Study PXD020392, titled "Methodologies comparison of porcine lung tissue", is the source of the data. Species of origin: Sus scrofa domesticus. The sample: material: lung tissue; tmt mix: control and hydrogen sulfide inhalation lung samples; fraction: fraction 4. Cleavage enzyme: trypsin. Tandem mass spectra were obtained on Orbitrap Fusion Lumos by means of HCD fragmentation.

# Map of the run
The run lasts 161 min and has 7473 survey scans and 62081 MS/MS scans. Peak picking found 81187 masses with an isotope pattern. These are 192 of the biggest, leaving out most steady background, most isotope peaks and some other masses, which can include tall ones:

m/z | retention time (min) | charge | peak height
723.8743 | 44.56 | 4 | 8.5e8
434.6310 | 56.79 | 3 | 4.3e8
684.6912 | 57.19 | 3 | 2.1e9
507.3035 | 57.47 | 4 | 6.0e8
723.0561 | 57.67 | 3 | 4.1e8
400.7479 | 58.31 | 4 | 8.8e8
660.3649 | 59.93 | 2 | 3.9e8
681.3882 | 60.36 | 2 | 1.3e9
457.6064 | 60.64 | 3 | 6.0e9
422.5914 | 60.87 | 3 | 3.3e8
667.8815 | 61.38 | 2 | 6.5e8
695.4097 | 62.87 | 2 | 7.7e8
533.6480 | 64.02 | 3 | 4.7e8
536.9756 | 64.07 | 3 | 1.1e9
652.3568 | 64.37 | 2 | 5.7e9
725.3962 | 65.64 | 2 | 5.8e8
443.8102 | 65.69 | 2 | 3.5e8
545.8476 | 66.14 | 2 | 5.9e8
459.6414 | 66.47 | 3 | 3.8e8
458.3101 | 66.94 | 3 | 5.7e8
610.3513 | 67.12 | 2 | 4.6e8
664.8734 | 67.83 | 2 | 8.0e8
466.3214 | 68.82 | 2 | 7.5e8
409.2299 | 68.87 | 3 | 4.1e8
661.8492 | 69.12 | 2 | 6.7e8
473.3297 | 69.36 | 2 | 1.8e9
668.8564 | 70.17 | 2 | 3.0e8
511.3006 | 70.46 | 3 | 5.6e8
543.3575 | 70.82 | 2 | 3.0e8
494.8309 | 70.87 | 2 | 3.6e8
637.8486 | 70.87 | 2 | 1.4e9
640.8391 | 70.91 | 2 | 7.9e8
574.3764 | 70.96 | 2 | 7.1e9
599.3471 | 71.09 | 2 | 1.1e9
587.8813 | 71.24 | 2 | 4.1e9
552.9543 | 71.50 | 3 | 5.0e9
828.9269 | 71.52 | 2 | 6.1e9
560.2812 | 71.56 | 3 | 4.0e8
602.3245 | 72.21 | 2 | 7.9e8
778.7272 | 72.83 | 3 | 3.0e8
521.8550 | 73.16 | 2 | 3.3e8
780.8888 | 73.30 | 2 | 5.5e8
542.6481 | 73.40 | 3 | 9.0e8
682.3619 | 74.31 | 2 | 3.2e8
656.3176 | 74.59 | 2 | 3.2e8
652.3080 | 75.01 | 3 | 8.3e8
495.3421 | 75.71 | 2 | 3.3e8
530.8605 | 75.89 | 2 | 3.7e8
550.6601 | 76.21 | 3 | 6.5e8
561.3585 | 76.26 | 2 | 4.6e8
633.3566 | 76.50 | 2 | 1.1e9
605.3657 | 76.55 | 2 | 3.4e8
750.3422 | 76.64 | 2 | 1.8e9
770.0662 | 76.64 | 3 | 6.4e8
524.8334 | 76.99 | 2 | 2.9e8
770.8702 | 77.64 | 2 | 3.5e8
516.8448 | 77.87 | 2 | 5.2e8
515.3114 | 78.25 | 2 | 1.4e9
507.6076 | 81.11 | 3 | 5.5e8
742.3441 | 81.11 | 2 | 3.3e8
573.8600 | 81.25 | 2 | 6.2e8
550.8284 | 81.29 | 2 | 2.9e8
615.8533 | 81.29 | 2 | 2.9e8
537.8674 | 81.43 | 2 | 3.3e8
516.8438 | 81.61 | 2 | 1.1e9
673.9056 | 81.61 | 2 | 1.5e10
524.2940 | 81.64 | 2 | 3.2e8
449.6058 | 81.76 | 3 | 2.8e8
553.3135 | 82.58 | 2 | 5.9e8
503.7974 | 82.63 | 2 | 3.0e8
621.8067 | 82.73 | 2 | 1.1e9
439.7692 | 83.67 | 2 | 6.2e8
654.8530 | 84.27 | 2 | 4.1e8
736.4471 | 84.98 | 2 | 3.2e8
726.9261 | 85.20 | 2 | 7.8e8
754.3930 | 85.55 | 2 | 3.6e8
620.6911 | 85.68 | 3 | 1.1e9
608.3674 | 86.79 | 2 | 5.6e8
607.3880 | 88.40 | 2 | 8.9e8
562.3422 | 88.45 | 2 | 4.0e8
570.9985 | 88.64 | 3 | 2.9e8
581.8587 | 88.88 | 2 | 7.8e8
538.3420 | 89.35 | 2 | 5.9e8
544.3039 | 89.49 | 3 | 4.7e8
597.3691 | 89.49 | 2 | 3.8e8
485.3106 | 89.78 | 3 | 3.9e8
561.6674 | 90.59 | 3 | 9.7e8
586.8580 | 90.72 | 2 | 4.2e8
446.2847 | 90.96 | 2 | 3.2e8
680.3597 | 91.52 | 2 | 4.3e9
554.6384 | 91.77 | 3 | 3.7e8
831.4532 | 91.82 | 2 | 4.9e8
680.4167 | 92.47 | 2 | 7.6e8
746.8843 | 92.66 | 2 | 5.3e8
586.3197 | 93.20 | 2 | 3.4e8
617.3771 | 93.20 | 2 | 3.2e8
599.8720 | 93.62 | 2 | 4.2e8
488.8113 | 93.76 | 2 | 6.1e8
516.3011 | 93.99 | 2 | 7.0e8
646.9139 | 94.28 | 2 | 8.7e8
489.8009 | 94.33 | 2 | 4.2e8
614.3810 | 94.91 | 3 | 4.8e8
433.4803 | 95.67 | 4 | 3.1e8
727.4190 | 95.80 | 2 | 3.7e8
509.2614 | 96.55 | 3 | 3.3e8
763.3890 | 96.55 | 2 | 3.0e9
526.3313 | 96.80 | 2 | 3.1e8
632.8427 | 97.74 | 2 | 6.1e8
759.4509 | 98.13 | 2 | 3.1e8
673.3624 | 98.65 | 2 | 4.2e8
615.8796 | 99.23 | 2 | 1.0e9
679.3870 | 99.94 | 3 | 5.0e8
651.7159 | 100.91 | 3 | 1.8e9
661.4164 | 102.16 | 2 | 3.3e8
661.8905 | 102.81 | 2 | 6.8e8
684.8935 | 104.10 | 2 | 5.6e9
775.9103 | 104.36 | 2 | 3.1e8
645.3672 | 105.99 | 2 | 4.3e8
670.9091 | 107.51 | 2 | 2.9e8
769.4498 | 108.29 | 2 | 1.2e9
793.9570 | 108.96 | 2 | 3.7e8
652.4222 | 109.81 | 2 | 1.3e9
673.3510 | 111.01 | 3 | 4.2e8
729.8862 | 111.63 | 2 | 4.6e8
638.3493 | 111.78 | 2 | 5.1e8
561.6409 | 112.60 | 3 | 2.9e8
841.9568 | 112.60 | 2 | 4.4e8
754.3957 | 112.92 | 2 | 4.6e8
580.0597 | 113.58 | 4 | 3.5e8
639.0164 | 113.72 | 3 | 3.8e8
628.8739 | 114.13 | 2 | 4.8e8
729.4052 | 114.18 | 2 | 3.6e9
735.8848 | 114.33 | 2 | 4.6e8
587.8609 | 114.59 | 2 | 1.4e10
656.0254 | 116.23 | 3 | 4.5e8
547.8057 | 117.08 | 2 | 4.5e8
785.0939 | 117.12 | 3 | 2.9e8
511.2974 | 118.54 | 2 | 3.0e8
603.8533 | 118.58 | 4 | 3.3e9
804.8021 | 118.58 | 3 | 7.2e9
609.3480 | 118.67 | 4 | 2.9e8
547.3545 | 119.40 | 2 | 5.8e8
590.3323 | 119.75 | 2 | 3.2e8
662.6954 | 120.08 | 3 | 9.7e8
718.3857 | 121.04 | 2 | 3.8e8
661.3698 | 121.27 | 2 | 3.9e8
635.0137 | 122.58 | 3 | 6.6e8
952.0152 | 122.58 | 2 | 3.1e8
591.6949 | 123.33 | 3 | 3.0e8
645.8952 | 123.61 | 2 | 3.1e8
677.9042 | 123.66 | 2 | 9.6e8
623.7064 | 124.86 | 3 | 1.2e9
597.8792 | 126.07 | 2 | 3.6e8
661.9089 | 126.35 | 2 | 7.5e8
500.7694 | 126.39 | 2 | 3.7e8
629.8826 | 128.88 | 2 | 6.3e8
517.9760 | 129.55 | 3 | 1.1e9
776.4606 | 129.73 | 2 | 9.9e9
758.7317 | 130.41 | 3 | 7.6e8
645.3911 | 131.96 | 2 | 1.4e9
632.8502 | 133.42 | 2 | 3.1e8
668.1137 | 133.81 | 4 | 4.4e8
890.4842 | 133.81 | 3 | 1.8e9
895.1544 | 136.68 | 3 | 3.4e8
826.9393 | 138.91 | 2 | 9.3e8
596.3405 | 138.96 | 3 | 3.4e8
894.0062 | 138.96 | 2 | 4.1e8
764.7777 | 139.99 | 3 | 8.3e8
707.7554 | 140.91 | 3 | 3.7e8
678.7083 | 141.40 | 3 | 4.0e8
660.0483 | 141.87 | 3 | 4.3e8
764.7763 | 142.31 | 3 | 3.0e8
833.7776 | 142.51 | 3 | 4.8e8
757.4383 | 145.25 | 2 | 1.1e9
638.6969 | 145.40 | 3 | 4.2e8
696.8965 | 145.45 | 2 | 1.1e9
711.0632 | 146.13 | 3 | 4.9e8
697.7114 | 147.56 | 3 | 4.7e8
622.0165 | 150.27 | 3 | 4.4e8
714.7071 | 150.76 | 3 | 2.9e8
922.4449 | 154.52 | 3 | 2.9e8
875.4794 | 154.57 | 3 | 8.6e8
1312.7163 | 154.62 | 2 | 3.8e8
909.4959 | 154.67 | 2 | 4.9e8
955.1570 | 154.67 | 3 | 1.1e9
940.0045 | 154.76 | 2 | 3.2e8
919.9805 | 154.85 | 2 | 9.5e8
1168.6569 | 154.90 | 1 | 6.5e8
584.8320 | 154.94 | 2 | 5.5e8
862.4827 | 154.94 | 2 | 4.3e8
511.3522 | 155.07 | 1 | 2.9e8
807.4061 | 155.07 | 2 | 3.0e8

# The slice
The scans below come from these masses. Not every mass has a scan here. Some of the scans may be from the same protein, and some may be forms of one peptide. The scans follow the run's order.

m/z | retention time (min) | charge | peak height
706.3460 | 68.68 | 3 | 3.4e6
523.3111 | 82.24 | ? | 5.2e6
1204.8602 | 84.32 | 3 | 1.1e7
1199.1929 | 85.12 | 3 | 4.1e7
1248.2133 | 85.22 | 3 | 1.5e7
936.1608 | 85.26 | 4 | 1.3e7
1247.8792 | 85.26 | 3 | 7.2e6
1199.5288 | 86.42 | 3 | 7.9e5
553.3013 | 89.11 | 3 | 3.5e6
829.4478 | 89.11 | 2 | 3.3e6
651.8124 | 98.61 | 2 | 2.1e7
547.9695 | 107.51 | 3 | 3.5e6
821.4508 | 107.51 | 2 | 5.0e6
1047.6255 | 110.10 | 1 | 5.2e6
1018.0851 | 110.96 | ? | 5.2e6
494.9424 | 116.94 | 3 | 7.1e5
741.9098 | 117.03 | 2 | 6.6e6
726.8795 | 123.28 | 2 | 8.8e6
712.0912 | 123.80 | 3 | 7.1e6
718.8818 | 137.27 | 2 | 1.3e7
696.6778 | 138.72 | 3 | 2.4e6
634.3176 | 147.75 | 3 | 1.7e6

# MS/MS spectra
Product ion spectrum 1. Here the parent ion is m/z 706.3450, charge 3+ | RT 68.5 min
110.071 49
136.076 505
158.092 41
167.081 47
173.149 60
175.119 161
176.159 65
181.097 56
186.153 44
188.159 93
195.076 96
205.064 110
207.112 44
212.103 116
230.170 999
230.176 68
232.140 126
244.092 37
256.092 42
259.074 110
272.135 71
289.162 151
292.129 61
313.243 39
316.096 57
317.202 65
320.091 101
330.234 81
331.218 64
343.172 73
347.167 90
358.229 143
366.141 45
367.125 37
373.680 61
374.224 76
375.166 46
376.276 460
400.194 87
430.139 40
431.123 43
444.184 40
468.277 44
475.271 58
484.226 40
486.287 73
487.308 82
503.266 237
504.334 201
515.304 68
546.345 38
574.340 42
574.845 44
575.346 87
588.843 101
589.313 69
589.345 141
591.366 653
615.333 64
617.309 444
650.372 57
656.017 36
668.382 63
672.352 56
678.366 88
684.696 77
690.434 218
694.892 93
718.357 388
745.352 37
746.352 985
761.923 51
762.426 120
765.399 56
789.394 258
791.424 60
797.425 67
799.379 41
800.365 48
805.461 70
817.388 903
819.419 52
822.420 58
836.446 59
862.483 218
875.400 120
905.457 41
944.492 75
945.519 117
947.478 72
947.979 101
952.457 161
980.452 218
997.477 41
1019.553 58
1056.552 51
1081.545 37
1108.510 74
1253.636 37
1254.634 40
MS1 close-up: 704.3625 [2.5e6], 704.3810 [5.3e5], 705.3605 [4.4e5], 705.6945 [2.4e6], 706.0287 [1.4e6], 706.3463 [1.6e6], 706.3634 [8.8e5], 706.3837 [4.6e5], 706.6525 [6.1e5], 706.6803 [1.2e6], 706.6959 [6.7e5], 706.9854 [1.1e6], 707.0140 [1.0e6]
Hits:
1. (+229.16)-SGENEAYQM(+15.99)GDVSQK(+229.16) (high)
Fragment matches:
ion	m/z
y1	376.276
y2	504.334
y3	591.366
y4	690.434
y5	805.461
y6	862.483
b1	317.202
b2	374.224
b3	503.266
b4	617.309
b5	746.352
b6	817.388
b7	980.452
b8	1108.510
y2-NH3	487.308
y3-NH3	574.340
y7-CH4SO	945.519
b6-H2O	799.379
b6-NH3	800.365
a3	475.271
a4	589.313
a5	718.357
a6	789.394
a7	952.457
internal-M(+15.99)G	205.064
internal-EN	244.092
internal-YQ	292.129
internal-M(+15.99)GD	320.091
immonium Y	136.076
whole tag	230.170

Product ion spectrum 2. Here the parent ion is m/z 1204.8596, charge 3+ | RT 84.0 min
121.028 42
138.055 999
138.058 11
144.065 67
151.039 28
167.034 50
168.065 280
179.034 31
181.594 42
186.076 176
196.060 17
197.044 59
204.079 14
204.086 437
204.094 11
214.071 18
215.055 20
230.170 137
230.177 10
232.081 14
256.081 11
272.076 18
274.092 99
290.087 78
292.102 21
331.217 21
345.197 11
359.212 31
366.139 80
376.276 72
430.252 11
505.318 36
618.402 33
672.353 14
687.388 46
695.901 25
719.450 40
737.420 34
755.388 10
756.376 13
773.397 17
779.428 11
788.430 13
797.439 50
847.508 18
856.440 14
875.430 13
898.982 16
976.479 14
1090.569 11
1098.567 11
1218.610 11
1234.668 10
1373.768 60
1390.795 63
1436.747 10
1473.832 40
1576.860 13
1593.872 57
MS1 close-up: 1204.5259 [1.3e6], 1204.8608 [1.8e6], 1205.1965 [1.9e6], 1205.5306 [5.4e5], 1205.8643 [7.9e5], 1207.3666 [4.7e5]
Hits:
1. (+229.16)-EANQTLEK(+229.16) with an N-glycan of about 2222 Da, composition not settled (fairly high)
Fragment matches:
ion	m/z
y1	376.276
y2	505.318
y3	618.402
y4	719.450
y5	847.508
b1	359.212
b2	430.252
b4	672.353
b5	773.397
b5-H2O	755.388
b5-NH3	756.376
a1	331.217
HexNAc fragment	138.055
HexNAc fragment	144.065
HexNAc-2H2O	168.065
HexNAc-H2O	186.076
HexNAc	204.086
NeuAc-H2O	274.092
NeuAc	292.102
HexHexNAc	366.139
Y0++	695.901
Y1++	797.439
Y2++	898.982
Y0	1390.795
Y1	1593.872
whole tag	230.170

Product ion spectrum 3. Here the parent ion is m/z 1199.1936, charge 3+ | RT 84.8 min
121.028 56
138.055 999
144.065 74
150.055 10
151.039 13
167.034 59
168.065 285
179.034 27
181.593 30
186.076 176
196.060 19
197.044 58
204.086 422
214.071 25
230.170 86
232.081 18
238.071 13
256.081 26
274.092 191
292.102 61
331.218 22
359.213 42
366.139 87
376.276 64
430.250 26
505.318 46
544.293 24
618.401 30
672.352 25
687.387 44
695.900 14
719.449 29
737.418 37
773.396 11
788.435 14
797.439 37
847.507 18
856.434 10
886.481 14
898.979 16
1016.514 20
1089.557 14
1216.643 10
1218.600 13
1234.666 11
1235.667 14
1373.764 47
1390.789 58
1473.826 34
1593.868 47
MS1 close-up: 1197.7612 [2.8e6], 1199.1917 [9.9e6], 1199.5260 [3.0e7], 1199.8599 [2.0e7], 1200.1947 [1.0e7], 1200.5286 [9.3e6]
Hits:
1. (+229.16)-EAN(+2204.77)QTLEK(+229.16) (fairly high)
Fragment matches:
ion	m/z
y1	376.276
y2	505.318
y3	618.401
y4	719.449
y5	847.507
b1	359.213
b2	430.250
b3	544.293
b4	672.352
b5	773.396
b6	886.481
a1	331.218
HexNAc fragment	138.055
HexNAc fragment	144.065
HexNAc-2H2O	168.065
HexNAc-H2O	186.076
HexNAc	204.086
NeuAc-H2O	274.092
NeuAc	292.102
HexHexNAc	366.139
Y0++	695.900
Y1++	797.439
Y2++	898.979
Y0	1390.789
Y1	1593.868
whole tag	230.170

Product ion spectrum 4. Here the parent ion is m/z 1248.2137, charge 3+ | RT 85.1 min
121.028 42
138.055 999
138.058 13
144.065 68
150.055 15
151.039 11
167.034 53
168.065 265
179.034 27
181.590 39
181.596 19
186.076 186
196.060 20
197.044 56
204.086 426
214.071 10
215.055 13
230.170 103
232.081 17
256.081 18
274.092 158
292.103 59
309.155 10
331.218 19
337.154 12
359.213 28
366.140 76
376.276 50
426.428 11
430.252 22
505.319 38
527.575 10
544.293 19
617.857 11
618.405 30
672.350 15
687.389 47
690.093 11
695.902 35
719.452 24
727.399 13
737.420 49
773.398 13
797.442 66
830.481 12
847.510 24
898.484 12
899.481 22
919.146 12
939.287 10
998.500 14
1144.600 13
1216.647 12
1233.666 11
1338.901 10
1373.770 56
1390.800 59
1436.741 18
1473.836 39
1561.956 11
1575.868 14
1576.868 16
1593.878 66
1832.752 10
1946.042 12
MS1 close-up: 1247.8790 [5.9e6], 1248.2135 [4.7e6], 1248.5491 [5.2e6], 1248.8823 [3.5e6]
Hits:
1. (+229.16)-EANQTLEK(+229.16), glycosylated (about 2352 Da of glycan, composition uncertain) (fairly high)
Fragment matches:
ion	m/z
y1	376.276
y2	505.319
y3	618.405
y4	719.452
y5	847.510
b1	359.213
b2	430.252
b3	544.293
b4	672.350
b5	773.398
y5-NH3	830.481
b7-NH3	998.500
a1	331.218
HexNAc fragment	138.055
HexNAc fragment	144.065
HexNAc-2H2O	168.065
HexNAc-H2O	186.076
HexNAc	204.086
NeuAc-H2O	274.092
NeuAc	292.103
HexHexNAc	366.140
Y0++	695.902
Y1++	797.442
Y0	1390.800
Y1	1593.878
whole tag	230.170

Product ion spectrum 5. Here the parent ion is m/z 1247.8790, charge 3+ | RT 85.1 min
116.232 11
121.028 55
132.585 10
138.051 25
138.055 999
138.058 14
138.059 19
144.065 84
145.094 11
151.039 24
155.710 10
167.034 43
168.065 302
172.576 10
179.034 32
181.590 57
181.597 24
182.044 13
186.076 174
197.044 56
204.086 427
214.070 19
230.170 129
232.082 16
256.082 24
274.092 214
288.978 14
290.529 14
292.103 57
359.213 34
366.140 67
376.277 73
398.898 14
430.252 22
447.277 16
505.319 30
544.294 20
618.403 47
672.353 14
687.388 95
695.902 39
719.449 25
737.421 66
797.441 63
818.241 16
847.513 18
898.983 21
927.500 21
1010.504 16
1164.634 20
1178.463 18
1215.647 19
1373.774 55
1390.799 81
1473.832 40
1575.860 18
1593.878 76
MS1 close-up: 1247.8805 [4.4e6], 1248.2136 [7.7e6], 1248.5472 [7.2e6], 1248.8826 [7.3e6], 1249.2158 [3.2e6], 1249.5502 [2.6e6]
Hits:
1. (+229.16)-EANQTLEK(+229.16) with an N-glycan of about 2351 Da, composition not settled (fairly high)
Fragment matches:
ion	m/z
y1	376.277
y2	505.319
y3	618.403
y4	719.449
y5	847.513
b1	359.213
b2	430.252
b3	544.294
b4	672.353
HexNAc fragment	138.055
HexNAc fragment	144.065
HexNAc-2H2O	168.065
HexNAc-H2O	186.076
HexNAc	204.086
HexHexNAc	366.140
Y0++	695.902
Y1++	797.441
Y2++	898.983
Y0	1390.799
Y1	1593.878
whole tag	230.170

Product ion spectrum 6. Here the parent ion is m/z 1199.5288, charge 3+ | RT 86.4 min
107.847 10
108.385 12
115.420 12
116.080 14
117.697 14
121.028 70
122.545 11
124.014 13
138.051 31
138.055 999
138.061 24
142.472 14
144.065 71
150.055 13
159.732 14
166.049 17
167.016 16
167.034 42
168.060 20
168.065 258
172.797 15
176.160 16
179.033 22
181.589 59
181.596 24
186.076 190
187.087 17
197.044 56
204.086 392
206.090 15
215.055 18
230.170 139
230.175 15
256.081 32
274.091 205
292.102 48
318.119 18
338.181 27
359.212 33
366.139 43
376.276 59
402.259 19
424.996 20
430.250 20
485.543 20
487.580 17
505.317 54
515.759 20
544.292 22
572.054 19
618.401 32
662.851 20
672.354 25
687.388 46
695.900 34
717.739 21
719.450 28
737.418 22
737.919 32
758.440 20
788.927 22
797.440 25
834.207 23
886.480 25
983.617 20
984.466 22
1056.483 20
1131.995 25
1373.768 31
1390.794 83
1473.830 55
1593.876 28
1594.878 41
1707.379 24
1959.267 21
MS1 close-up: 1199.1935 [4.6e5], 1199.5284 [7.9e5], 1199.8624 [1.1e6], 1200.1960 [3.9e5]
Hits:
1. (+229.16)-EAN(+2204.77)QTLEK(+229.16) picked at isotope +1 (fairly high)
Fragment matches:
ion	m/z
y1	376.276
y2	505.317
y3	618.401
y4	719.450
b1	359.212
b2	430.250
b3	544.292
b4	672.354
b6	886.480
HexNAc fragment	138.055
HexNAc fragment	144.065
HexNAc-2H2O	168.065
HexNAc-H2O	186.076
HexNAc	204.086
NeuAc-H2O	274.091
NeuAc	292.102
HexHexNAc	366.139
Y0++	695.900
Y1++	797.440
Y0	1390.794
Y1	1593.876
whole tag	230.170
Y1 13C	1594.878

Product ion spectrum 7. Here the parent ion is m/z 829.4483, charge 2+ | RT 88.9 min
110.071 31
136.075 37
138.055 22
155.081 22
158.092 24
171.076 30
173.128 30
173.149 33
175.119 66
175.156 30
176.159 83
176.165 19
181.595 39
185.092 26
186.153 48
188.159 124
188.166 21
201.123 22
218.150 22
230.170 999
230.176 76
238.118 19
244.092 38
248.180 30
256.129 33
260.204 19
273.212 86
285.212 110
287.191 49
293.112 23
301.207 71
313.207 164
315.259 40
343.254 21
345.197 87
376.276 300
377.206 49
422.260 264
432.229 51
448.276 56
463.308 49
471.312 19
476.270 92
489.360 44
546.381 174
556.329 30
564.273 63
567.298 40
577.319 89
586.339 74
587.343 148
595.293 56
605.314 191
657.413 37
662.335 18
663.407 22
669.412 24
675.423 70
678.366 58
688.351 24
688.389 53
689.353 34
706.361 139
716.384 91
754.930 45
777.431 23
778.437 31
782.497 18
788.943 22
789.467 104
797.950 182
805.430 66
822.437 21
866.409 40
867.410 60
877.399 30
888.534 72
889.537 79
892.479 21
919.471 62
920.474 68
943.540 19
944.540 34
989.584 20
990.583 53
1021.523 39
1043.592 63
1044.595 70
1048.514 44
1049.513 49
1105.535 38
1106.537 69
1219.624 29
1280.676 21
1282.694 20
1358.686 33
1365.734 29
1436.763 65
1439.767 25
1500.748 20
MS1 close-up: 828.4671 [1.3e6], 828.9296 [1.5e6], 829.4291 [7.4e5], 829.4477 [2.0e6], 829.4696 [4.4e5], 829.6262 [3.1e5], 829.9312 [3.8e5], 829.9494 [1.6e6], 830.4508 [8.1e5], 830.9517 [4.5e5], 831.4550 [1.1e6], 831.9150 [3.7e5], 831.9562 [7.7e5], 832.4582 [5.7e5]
Hits:
1. (+229.16)-M(+15.99)YETVNEGLK(+229.16) (fairly high)
Fragment matches:
ion	m/z
y1	376.276
y2	489.360
y3	546.381
y4	675.423
y5	789.467
y6	888.534
y7	989.584
b1	377.206
y4-H2O	657.413
b2-CH4SO	476.270
b3-CH4SO	605.314
b4-CH4SO	706.361
b5-CH4SO	805.430
b6-CH4SO	919.471
b7-CH4SO	1048.514
b8-CH4SO	1105.535
immonium Y	136.075
whole tag	230.170
y6 13C	889.537
b6-CH4SO 13C	920.474
b7-CH4SO 13C	1049.513

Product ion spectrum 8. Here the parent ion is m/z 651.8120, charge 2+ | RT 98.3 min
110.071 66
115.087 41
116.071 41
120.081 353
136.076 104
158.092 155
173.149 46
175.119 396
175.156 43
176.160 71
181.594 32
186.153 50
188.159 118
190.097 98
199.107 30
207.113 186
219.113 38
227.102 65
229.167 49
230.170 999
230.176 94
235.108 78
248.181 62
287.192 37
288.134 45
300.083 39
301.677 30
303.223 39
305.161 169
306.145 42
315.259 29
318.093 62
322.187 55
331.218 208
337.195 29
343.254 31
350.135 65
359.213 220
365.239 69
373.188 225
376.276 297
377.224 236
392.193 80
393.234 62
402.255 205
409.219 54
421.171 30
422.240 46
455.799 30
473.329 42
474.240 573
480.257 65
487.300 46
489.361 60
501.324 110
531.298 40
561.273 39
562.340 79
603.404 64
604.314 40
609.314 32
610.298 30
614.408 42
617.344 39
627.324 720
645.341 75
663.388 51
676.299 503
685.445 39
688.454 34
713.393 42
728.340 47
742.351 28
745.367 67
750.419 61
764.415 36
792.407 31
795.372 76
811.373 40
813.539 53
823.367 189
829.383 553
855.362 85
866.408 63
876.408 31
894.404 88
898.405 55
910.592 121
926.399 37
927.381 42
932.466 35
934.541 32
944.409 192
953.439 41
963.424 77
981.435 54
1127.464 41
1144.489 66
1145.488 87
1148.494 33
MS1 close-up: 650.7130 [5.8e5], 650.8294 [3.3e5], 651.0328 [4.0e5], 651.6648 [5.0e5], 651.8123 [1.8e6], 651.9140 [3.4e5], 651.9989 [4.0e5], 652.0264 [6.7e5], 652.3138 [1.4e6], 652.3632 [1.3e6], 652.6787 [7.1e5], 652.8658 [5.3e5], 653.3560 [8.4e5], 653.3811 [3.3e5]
Hits:
1. (+229.16)-EN(+0.98)SDFASFR (high)
Fragment matches:
ion	m/z
y1	175.119
y2	322.187
y3	409.219
y4	480.257
y5	627.324
y6	742.351
y7	829.383
y8	944.409
b1	359.213
b2	474.240
b3	561.273
b4	676.299
b5	823.367
b6	894.404
b7	981.435
y1-NH3	158.092
y2-NH3	305.161
y3-NH3	392.193
y5-H2O	609.314
y5-NH3	610.298
y7-H2O	811.373
y8-H2O	926.399
y8-NH3	927.381
b7-H2O	963.424
a1	331.218
a5	795.372
a6	866.408
a7	953.439
internal-SF-CO	207.113
internal-FA	219.113
internal-SF	235.108
internal-FAS-H2O	288.134
internal-N(+0.98)SD-H2O	300.083
internal-FAS	306.145
internal-N(+0.98)SD	318.093
internal-SDF	350.135
internal-SDFA	421.171
immonium F	120.081
whole tag	230.170

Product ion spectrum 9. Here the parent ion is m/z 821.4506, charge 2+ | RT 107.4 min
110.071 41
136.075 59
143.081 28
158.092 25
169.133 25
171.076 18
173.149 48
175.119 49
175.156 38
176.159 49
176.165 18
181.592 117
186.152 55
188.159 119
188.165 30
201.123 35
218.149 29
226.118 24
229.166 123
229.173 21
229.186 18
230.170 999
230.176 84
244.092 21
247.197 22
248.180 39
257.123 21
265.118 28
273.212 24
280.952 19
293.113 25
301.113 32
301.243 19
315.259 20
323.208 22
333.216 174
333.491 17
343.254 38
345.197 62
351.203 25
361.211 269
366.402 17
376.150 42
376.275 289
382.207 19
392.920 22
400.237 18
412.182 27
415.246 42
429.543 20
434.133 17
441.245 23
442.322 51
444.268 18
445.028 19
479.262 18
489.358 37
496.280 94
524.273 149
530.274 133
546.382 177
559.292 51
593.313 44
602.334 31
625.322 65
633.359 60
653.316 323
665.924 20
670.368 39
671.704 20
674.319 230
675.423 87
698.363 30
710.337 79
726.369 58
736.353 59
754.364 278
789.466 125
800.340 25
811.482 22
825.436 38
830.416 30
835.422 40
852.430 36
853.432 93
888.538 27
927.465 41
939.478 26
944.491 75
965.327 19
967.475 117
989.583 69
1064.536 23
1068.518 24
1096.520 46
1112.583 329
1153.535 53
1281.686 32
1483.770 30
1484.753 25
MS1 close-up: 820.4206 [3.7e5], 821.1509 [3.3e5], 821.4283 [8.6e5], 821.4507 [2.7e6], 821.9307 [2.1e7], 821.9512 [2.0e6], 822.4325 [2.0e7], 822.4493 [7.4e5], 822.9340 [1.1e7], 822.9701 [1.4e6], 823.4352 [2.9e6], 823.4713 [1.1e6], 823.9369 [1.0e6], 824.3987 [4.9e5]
Compared with scan 7, the neutral mass is about 16.00 Da lighter. Shared peaks include that scan's y1, y2, y3, y4, y5, y6 and y7. Shifted by that mass: scan 7's b1 to 361.211.
Hits:
1. (+229.16)-MYETVNEGLK(+229.16) (high)
Fragment matches:
ion	m/z
y1	376.275
y2	489.358
y3	546.382
y4	675.423
y5	789.466
y6	888.538
y7	989.583
y9	1281.686
b1	361.211
b2	524.273
b3	653.316
b4	754.364
b5	853.432
b6	967.475
b7	1096.520
b8	1153.535
b4-H2O	736.353
b5-H2O	835.422
a1	333.216
a2	496.280
a3	625.322
a4	726.369
a5	825.436
a6	939.478
a7	1068.518
internal-NEG	301.113
immonium Y	136.075
whole tag	230.170

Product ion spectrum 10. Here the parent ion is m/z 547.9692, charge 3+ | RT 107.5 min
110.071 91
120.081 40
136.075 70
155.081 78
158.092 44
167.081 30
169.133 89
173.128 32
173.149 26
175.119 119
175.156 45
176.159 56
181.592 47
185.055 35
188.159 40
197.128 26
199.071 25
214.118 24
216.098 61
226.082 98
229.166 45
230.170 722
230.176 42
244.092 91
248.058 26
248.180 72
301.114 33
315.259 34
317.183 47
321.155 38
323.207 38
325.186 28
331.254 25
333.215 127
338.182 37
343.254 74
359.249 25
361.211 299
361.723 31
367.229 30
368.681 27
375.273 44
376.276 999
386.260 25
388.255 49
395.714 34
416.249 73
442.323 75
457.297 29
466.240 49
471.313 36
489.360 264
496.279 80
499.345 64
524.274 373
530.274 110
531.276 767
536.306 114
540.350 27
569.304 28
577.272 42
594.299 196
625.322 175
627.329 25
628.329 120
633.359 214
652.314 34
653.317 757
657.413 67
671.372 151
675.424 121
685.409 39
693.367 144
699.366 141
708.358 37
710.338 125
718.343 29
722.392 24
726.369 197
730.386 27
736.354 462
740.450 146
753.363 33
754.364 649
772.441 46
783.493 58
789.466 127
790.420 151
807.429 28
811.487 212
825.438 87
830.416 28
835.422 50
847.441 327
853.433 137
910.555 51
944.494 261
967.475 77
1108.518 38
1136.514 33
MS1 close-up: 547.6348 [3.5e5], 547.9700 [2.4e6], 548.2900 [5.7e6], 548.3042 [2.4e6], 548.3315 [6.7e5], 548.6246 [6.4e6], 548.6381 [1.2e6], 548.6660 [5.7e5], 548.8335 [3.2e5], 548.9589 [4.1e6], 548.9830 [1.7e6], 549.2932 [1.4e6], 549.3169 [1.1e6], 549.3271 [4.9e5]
Same neutral mass as scan 9, at another charge and at about the same time. Shared peaks include scan 9's b3, b4, b5, b6, y1, y2, y4 and y5.
Hits:
1. (+229.16)-MYETVNEGLK(+229.16) (high)
Fragment matches:
ion	m/z
y1	376.276
y2	489.360
y4	675.424
y5	789.466
b1	361.211
b2	524.274
b3	653.317
b4	754.364
b5	853.433
b6	967.475
y1-NH3	359.249
y4-H2O	657.413
y5-NH3	772.441
b4-H2O	736.354
b5-H2O	835.422
b8-NH3	1136.514
a1	333.215
a2	496.279
a3	625.322
a4	726.369
a5	825.438
internal-VN	214.118
internal-NE-CO	216.098
internal-NE-H2O	226.082
internal-NE	244.092
internal-NEG	301.114
immonium Y	136.075
whole tag	230.170
Probably co-isolated: (+229.16)-WDPAPGPVQQYR (3+), giving y1 175.119, y2 338.182, y3 466.240, b2 531.276, y4 594.299, b3 628.329, y5 693.367, b4 699.366, y6 790.420, y7 847.441, y8 944.494

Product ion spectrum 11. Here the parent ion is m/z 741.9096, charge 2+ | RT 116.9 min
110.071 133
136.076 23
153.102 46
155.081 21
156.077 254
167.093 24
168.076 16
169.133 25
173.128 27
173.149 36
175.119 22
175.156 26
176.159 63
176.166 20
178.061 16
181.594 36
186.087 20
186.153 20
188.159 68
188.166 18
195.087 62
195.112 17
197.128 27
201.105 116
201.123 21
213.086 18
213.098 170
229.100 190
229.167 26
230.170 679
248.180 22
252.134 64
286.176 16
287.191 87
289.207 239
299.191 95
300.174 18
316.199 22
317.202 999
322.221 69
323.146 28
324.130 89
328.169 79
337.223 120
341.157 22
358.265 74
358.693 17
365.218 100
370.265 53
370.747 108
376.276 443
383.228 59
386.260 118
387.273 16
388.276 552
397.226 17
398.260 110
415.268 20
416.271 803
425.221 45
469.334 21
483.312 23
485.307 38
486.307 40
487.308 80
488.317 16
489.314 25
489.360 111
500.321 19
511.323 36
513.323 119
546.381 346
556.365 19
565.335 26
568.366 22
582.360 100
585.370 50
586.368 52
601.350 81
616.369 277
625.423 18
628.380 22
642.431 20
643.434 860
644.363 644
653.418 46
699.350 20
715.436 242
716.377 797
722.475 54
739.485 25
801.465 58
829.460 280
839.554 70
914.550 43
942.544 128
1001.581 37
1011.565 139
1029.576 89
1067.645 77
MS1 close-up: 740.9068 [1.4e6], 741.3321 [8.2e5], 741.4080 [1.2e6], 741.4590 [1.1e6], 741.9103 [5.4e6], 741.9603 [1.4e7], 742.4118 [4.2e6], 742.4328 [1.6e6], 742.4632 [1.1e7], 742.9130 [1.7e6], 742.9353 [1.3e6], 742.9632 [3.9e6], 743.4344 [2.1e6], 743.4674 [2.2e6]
Hits:
1. (+229.16)-GVTNDLLSIQGH (high)
Fragment matches:
ion	m/z
y1	156.077
y2	213.098
y3	341.157
b1	287.191
b2	386.260
b3	487.308
b4	601.350
b5	716.377
b6	829.460
b7	942.544
b8	1029.576
y2-H2O	195.087
y3-H2O	323.146
y3-NH3	324.130
b5-NH3	699.350
b8-H2O	1011.565
a2	358.265
a6	801.465
a7	914.550
a8	1001.581
immonium H	110.071
whole tag	230.170

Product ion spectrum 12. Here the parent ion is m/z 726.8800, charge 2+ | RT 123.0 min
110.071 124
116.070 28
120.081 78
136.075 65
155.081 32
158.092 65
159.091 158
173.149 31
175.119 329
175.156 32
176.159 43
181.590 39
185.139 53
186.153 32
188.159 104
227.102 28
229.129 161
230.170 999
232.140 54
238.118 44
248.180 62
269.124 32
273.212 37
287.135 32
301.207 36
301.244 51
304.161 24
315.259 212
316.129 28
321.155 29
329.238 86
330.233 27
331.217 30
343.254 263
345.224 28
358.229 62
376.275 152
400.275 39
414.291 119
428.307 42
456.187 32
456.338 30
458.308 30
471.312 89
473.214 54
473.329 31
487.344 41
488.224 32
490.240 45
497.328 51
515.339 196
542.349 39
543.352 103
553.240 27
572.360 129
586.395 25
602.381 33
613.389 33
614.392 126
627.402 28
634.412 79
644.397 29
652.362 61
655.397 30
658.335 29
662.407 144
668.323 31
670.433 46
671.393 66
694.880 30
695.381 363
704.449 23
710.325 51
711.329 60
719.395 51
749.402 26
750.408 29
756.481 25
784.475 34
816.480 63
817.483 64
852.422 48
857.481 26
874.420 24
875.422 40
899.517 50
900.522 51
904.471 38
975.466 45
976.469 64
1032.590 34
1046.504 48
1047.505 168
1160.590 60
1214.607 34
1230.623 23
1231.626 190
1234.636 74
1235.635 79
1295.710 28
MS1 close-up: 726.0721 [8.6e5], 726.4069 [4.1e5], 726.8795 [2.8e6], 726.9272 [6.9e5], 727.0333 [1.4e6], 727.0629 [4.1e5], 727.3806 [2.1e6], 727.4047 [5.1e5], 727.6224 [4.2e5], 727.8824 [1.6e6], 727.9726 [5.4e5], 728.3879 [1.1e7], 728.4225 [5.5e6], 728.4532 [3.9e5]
Hits:
1. (+229.16)-IATFPGM(+15.99)WER (high)
Fragment matches:
ion	m/z
y1	175.119
y2	304.161
y3	490.240
b1	343.254
b2	414.291
b3	515.339
b4	662.407
b6	816.480
y1-NH3	158.092
y2-NH3	287.135
y3-NH3	473.214
y7-CH4SO	874.420
y8-CH4SO	975.466
y9-CH4SO	1046.504
b3-H2O	497.328
b4-H2O	644.397
b7-CH4SO	899.517
a1	315.259
a3	487.344
a4	634.412
parent-CH4SO++	694.880
immonium F	120.081
immonium W	159.091
whole tag	230.170
b6 13C	817.483
b7-CH4SO 13C	900.522

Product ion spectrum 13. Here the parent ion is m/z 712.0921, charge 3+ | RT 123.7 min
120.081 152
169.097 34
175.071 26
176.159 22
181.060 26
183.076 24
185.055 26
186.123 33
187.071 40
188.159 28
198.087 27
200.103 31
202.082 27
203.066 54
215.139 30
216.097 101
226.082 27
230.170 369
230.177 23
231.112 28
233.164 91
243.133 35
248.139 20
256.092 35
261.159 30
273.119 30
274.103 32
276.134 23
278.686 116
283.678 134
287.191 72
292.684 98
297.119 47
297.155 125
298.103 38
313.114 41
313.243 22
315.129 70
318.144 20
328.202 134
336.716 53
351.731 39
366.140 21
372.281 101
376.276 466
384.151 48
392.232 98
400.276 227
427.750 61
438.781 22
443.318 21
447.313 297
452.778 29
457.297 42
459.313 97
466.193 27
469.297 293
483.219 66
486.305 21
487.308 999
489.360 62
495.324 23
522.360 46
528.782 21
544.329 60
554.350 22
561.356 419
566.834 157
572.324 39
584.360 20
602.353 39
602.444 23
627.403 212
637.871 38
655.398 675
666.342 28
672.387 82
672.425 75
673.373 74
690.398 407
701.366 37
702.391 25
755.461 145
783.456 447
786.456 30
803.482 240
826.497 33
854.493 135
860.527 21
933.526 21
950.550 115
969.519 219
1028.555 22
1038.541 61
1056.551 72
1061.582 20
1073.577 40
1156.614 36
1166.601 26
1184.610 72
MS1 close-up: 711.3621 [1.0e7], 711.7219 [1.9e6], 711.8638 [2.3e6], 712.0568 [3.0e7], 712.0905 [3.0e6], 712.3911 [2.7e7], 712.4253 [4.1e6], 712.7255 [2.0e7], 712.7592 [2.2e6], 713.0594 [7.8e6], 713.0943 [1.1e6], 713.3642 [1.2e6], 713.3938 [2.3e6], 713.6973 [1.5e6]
Hits:
1. (+229.16)-K(+229.16)DTTLDAAEEIIK(+229.16) (fairly high)
Fragment matches:
ion	m/z
y1	376.276
y2	489.360
y3	602.444
y5	860.527
b2++	351.731
b4++	452.778
b6++	566.834
b7++	602.353
b8++	637.871
b9++	702.391
whole tag	230.170
Probably co-isolated: (+229.16)-GLSPAQADSQFLENAK(+229.16) (3+), giving b2 400.276, y2 447.313, b3 487.308, y3 561.356, b4 584.360, b5 655.398, y4 690.398, b6 783.456, y5 803.482, b7 854.493, y6 950.550, b8 969.519, b9 1056.551, b10 1184.610

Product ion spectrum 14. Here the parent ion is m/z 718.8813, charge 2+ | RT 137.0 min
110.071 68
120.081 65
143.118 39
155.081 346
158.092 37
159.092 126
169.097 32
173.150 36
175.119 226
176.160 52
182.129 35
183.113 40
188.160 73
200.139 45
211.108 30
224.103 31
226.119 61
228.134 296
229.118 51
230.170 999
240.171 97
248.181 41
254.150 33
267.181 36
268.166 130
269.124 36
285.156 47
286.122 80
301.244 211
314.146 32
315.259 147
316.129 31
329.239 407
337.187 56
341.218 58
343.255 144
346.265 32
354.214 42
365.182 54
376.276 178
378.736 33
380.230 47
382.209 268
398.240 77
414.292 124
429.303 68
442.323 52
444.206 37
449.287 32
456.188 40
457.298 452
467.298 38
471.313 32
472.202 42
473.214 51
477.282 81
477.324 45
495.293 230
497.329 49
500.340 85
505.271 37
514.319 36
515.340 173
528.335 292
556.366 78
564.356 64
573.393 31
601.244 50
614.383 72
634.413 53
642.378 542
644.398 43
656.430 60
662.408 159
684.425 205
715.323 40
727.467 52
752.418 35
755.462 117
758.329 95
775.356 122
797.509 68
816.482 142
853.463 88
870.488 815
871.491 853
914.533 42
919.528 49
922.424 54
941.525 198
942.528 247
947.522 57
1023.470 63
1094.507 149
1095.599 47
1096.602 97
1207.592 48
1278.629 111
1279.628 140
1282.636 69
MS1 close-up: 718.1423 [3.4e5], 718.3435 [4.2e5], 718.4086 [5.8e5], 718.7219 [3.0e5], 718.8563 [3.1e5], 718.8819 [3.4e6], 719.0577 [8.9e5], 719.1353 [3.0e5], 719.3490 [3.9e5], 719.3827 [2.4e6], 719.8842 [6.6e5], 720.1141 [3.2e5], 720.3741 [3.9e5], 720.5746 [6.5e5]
Compared with scan 12, this peptide measures about 16.00 Da lighter. The peaks in common include scan 12's b1, b2, b3, b4, b6 and y1.
Hits:
1. (+229.16)-IATFPGMWER (high)
Fragment matches:
ion	m/z
y1	175.119
y6	775.356
y7	922.424
y8	1023.470
y9	1094.507
b1	343.255
b2	414.292
b3	515.340
b4	662.408
b6	816.482
b7	947.522
y1-NH3	158.092
y3-NH3	473.214
y6-NH3	758.329
b3-H2O	497.329
b4-H2O	644.398
a1	315.259
a4	634.413
a7	919.528
immonium F	120.081
immonium W	159.092
whole tag	230.170
Probably co-isolated: (+229.16)-VINQILTEM(+15.99)DGMSTK(+229.16) (3+), giving y1 376.276, b2 442.323, y2 477.324, b3 556.366, y3 564.356, b4 684.425, y5 752.418, b5 797.509

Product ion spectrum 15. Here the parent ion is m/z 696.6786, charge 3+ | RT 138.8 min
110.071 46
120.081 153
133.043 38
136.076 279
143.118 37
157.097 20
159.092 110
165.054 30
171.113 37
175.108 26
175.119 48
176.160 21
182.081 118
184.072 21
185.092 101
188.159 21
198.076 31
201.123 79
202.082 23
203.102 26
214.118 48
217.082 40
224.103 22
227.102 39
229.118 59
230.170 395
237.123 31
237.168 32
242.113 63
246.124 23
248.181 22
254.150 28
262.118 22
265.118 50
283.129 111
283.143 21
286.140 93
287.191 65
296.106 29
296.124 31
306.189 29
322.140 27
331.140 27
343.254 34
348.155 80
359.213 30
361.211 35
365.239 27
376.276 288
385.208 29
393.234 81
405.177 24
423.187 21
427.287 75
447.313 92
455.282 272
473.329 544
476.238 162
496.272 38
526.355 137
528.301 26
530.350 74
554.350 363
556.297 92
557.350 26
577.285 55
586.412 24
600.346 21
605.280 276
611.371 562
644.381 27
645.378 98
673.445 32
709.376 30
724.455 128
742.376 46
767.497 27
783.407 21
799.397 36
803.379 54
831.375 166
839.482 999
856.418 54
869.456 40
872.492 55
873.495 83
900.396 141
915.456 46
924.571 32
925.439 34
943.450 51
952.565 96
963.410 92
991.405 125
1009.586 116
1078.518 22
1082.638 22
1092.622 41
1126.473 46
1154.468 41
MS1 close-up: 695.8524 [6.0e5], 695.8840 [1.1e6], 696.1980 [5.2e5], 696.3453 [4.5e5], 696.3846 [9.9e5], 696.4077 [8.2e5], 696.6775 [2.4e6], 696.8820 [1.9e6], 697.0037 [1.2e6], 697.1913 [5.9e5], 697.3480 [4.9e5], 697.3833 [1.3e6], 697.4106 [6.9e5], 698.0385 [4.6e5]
Hits:
1. (+229.16)-MDEPEC(+57.02)YFNSLPK(+229.16) (high)
Fragment matches:
ion	m/z
y1	376.276
y2	473.329
y2++	237.168
y3	586.412
y4	673.445
y10++	742.376
b1	361.211
b2	476.238
b3	605.280
b5	831.375
b6	991.405
b7	1154.468
a3	577.285
a5	803.379
a6	963.410
a7	1126.473
immonium F	120.081
immonium C(cam)	133.043
immonium Y	136.076
whole tag	230.170
Probably co-isolated: (+229.16)-YYWGGSYSWDM(+15.99)AK(+229.16) (3+), giving y2 447.313, b2 556.297, y4 709.376, b4 799.397, b5 856.418, b6 943.450

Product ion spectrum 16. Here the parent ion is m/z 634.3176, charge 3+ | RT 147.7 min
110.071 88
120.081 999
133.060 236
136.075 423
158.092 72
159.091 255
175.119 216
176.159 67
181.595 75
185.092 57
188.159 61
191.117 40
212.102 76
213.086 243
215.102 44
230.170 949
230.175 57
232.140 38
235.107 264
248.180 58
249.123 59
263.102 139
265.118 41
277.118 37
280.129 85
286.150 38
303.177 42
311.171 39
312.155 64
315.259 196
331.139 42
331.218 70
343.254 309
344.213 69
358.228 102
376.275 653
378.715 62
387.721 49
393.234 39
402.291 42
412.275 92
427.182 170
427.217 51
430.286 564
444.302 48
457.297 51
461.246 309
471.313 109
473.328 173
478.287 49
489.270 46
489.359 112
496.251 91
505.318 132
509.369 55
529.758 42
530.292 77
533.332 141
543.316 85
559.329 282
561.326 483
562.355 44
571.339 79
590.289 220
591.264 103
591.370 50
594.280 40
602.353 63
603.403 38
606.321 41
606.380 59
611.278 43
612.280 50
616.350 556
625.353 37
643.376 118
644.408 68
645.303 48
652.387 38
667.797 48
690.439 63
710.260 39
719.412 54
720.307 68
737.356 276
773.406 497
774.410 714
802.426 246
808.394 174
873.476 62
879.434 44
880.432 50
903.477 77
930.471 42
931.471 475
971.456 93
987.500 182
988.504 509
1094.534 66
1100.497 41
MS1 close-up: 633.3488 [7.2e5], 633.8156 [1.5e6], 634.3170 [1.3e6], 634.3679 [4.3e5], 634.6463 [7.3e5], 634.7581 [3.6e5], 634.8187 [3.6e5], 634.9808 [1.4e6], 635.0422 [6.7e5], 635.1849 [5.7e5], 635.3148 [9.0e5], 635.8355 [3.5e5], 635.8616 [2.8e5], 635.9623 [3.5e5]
Hits:
1. (+229.16)-TLNGWEYAFEGTAGR (high)
Fragment matches:
ion	m/z
y1	175.119
y2	232.140
y3	303.177
y5	461.246
y6	590.289
y7	737.356
y8	808.394
y9	971.456
y10	1100.497
b1	331.218
b2	444.302
y1-NH3	158.092
y3-NH3	286.150
immonium F	120.081
immonium Y	136.075
immonium W	159.091
whole tag	230.170

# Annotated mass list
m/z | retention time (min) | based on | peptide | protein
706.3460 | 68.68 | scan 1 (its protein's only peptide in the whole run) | (+229.16)-SGENEAYQM(+15.99)GDVSQK(+229.16) | SSBP1 (rests on one peptide)
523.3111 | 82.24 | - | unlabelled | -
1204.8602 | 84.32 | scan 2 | (+229.16)-EANQTLEK(+229.16) plus an N-glycan near 2222 Da; its composition is open | Histidine-rich glycoprotein (A0A8D1ISJ5)
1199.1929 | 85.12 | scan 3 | (+229.16)-EAN(+2204.77)QTLEK(+229.16) | Histidine-rich glycoprotein (A0A8D1ISJ5)
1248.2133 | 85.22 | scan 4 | (+229.16)-EANQTLEK(+229.16) plus an N-glycan near 2352 Da; its composition is open | Histidine-rich glycoprotein (A0A8D1ISJ5)
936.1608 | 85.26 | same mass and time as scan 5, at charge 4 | (+229.16)-EANQTLEK(+229.16) with an N-glycan of about 2351 Da, composition not settled | Histidine-rich glycoprotein (A0A8D1ISJ5)
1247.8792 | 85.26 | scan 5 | (+229.16)-EANQTLEK(+229.16), glycosylated (about 2351 Da of glycan, composition uncertain) | Histidine-rich glycoprotein (A0A8D1ISJ5)
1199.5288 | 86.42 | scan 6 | (+229.16)-EAN(+2204.77)QTLEK(+229.16) picked at isotope +1 | Histidine-rich glycoprotein (A0A8D1ISJ5)
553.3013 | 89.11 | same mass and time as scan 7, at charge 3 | (+229.16)-M(+15.99)YETVNEGLK(+229.16) | Glycosyl transferase CAP10 domain-containing protein (A0A8D1EC06)
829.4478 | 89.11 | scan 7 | (+229.16)-M(+15.99)YETVNEGLK(+229.16) | Glycosyl transferase CAP10 domain-containing protein (A0A8D1EC06)
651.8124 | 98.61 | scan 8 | (+229.16)-EN(+0.98)SDFASFR | Histidine-rich glycoprotein (A0A8D1ISJ5)
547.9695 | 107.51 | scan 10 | (+229.16)-MYETVNEGLK(+229.16) | Glycosyl transferase CAP10 domain-containing protein (A0A8D1EC06)
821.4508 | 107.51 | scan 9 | (+229.16)-MYETVNEGLK(+229.16) | Glycosyl transferase CAP10 domain-containing protein (A0A8D1EC06)
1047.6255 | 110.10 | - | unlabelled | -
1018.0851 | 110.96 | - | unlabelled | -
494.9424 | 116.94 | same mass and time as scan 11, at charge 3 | (+229.16)-GVTNDLLSIQGH | Glycosyl transferase CAP10 domain-containing protein (A0A8D1EC06)
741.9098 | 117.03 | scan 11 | (+229.16)-GVTNDLLSIQGH | Glycosyl transferase CAP10 domain-containing protein (A0A8D1EC06)
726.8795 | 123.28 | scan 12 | (+229.16)-IATFPGM(+15.99)WER | KYAT3
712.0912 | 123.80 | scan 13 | (+229.16)-K(+229.16)DTTLDAAEEIIK(+229.16) | KYAT3
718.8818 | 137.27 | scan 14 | (+229.16)-IATFPGMWER | KYAT3
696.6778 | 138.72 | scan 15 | (+229.16)-MDEPEC(+57.02)YFNSLPK(+229.16) | KYAT3
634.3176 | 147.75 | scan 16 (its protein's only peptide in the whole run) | (+229.16)-TLNGWEYAFEGTAGR | Transmembrane 4 L6 family member 18 (A0A8D0P2R4) (rests on one peptide)

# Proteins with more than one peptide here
- Scans 2, 3, 4, 5, 6 and 8: 2 peptides of Histidine-rich glycoprotein (A0A8D1ISJ5). These scans cover residues 160-167 and 171-179 of its 561 residues.
- Scans 7, 9, 10 and 11: 2 peptides of Glycosyl transferase CAP10 domain-containing protein (A0A8D1EC06). These scans cover residues 106-115 and 289-300 of its 508 residues.
- Scans 12, 13, 14 and 15: 3 peptides of Kynurenine--oxoglutarate transaminase 3 (KYAT3, A0A8D1N135). These scans cover residues 352-361, 422-434 and 526-538 of its 545 residues.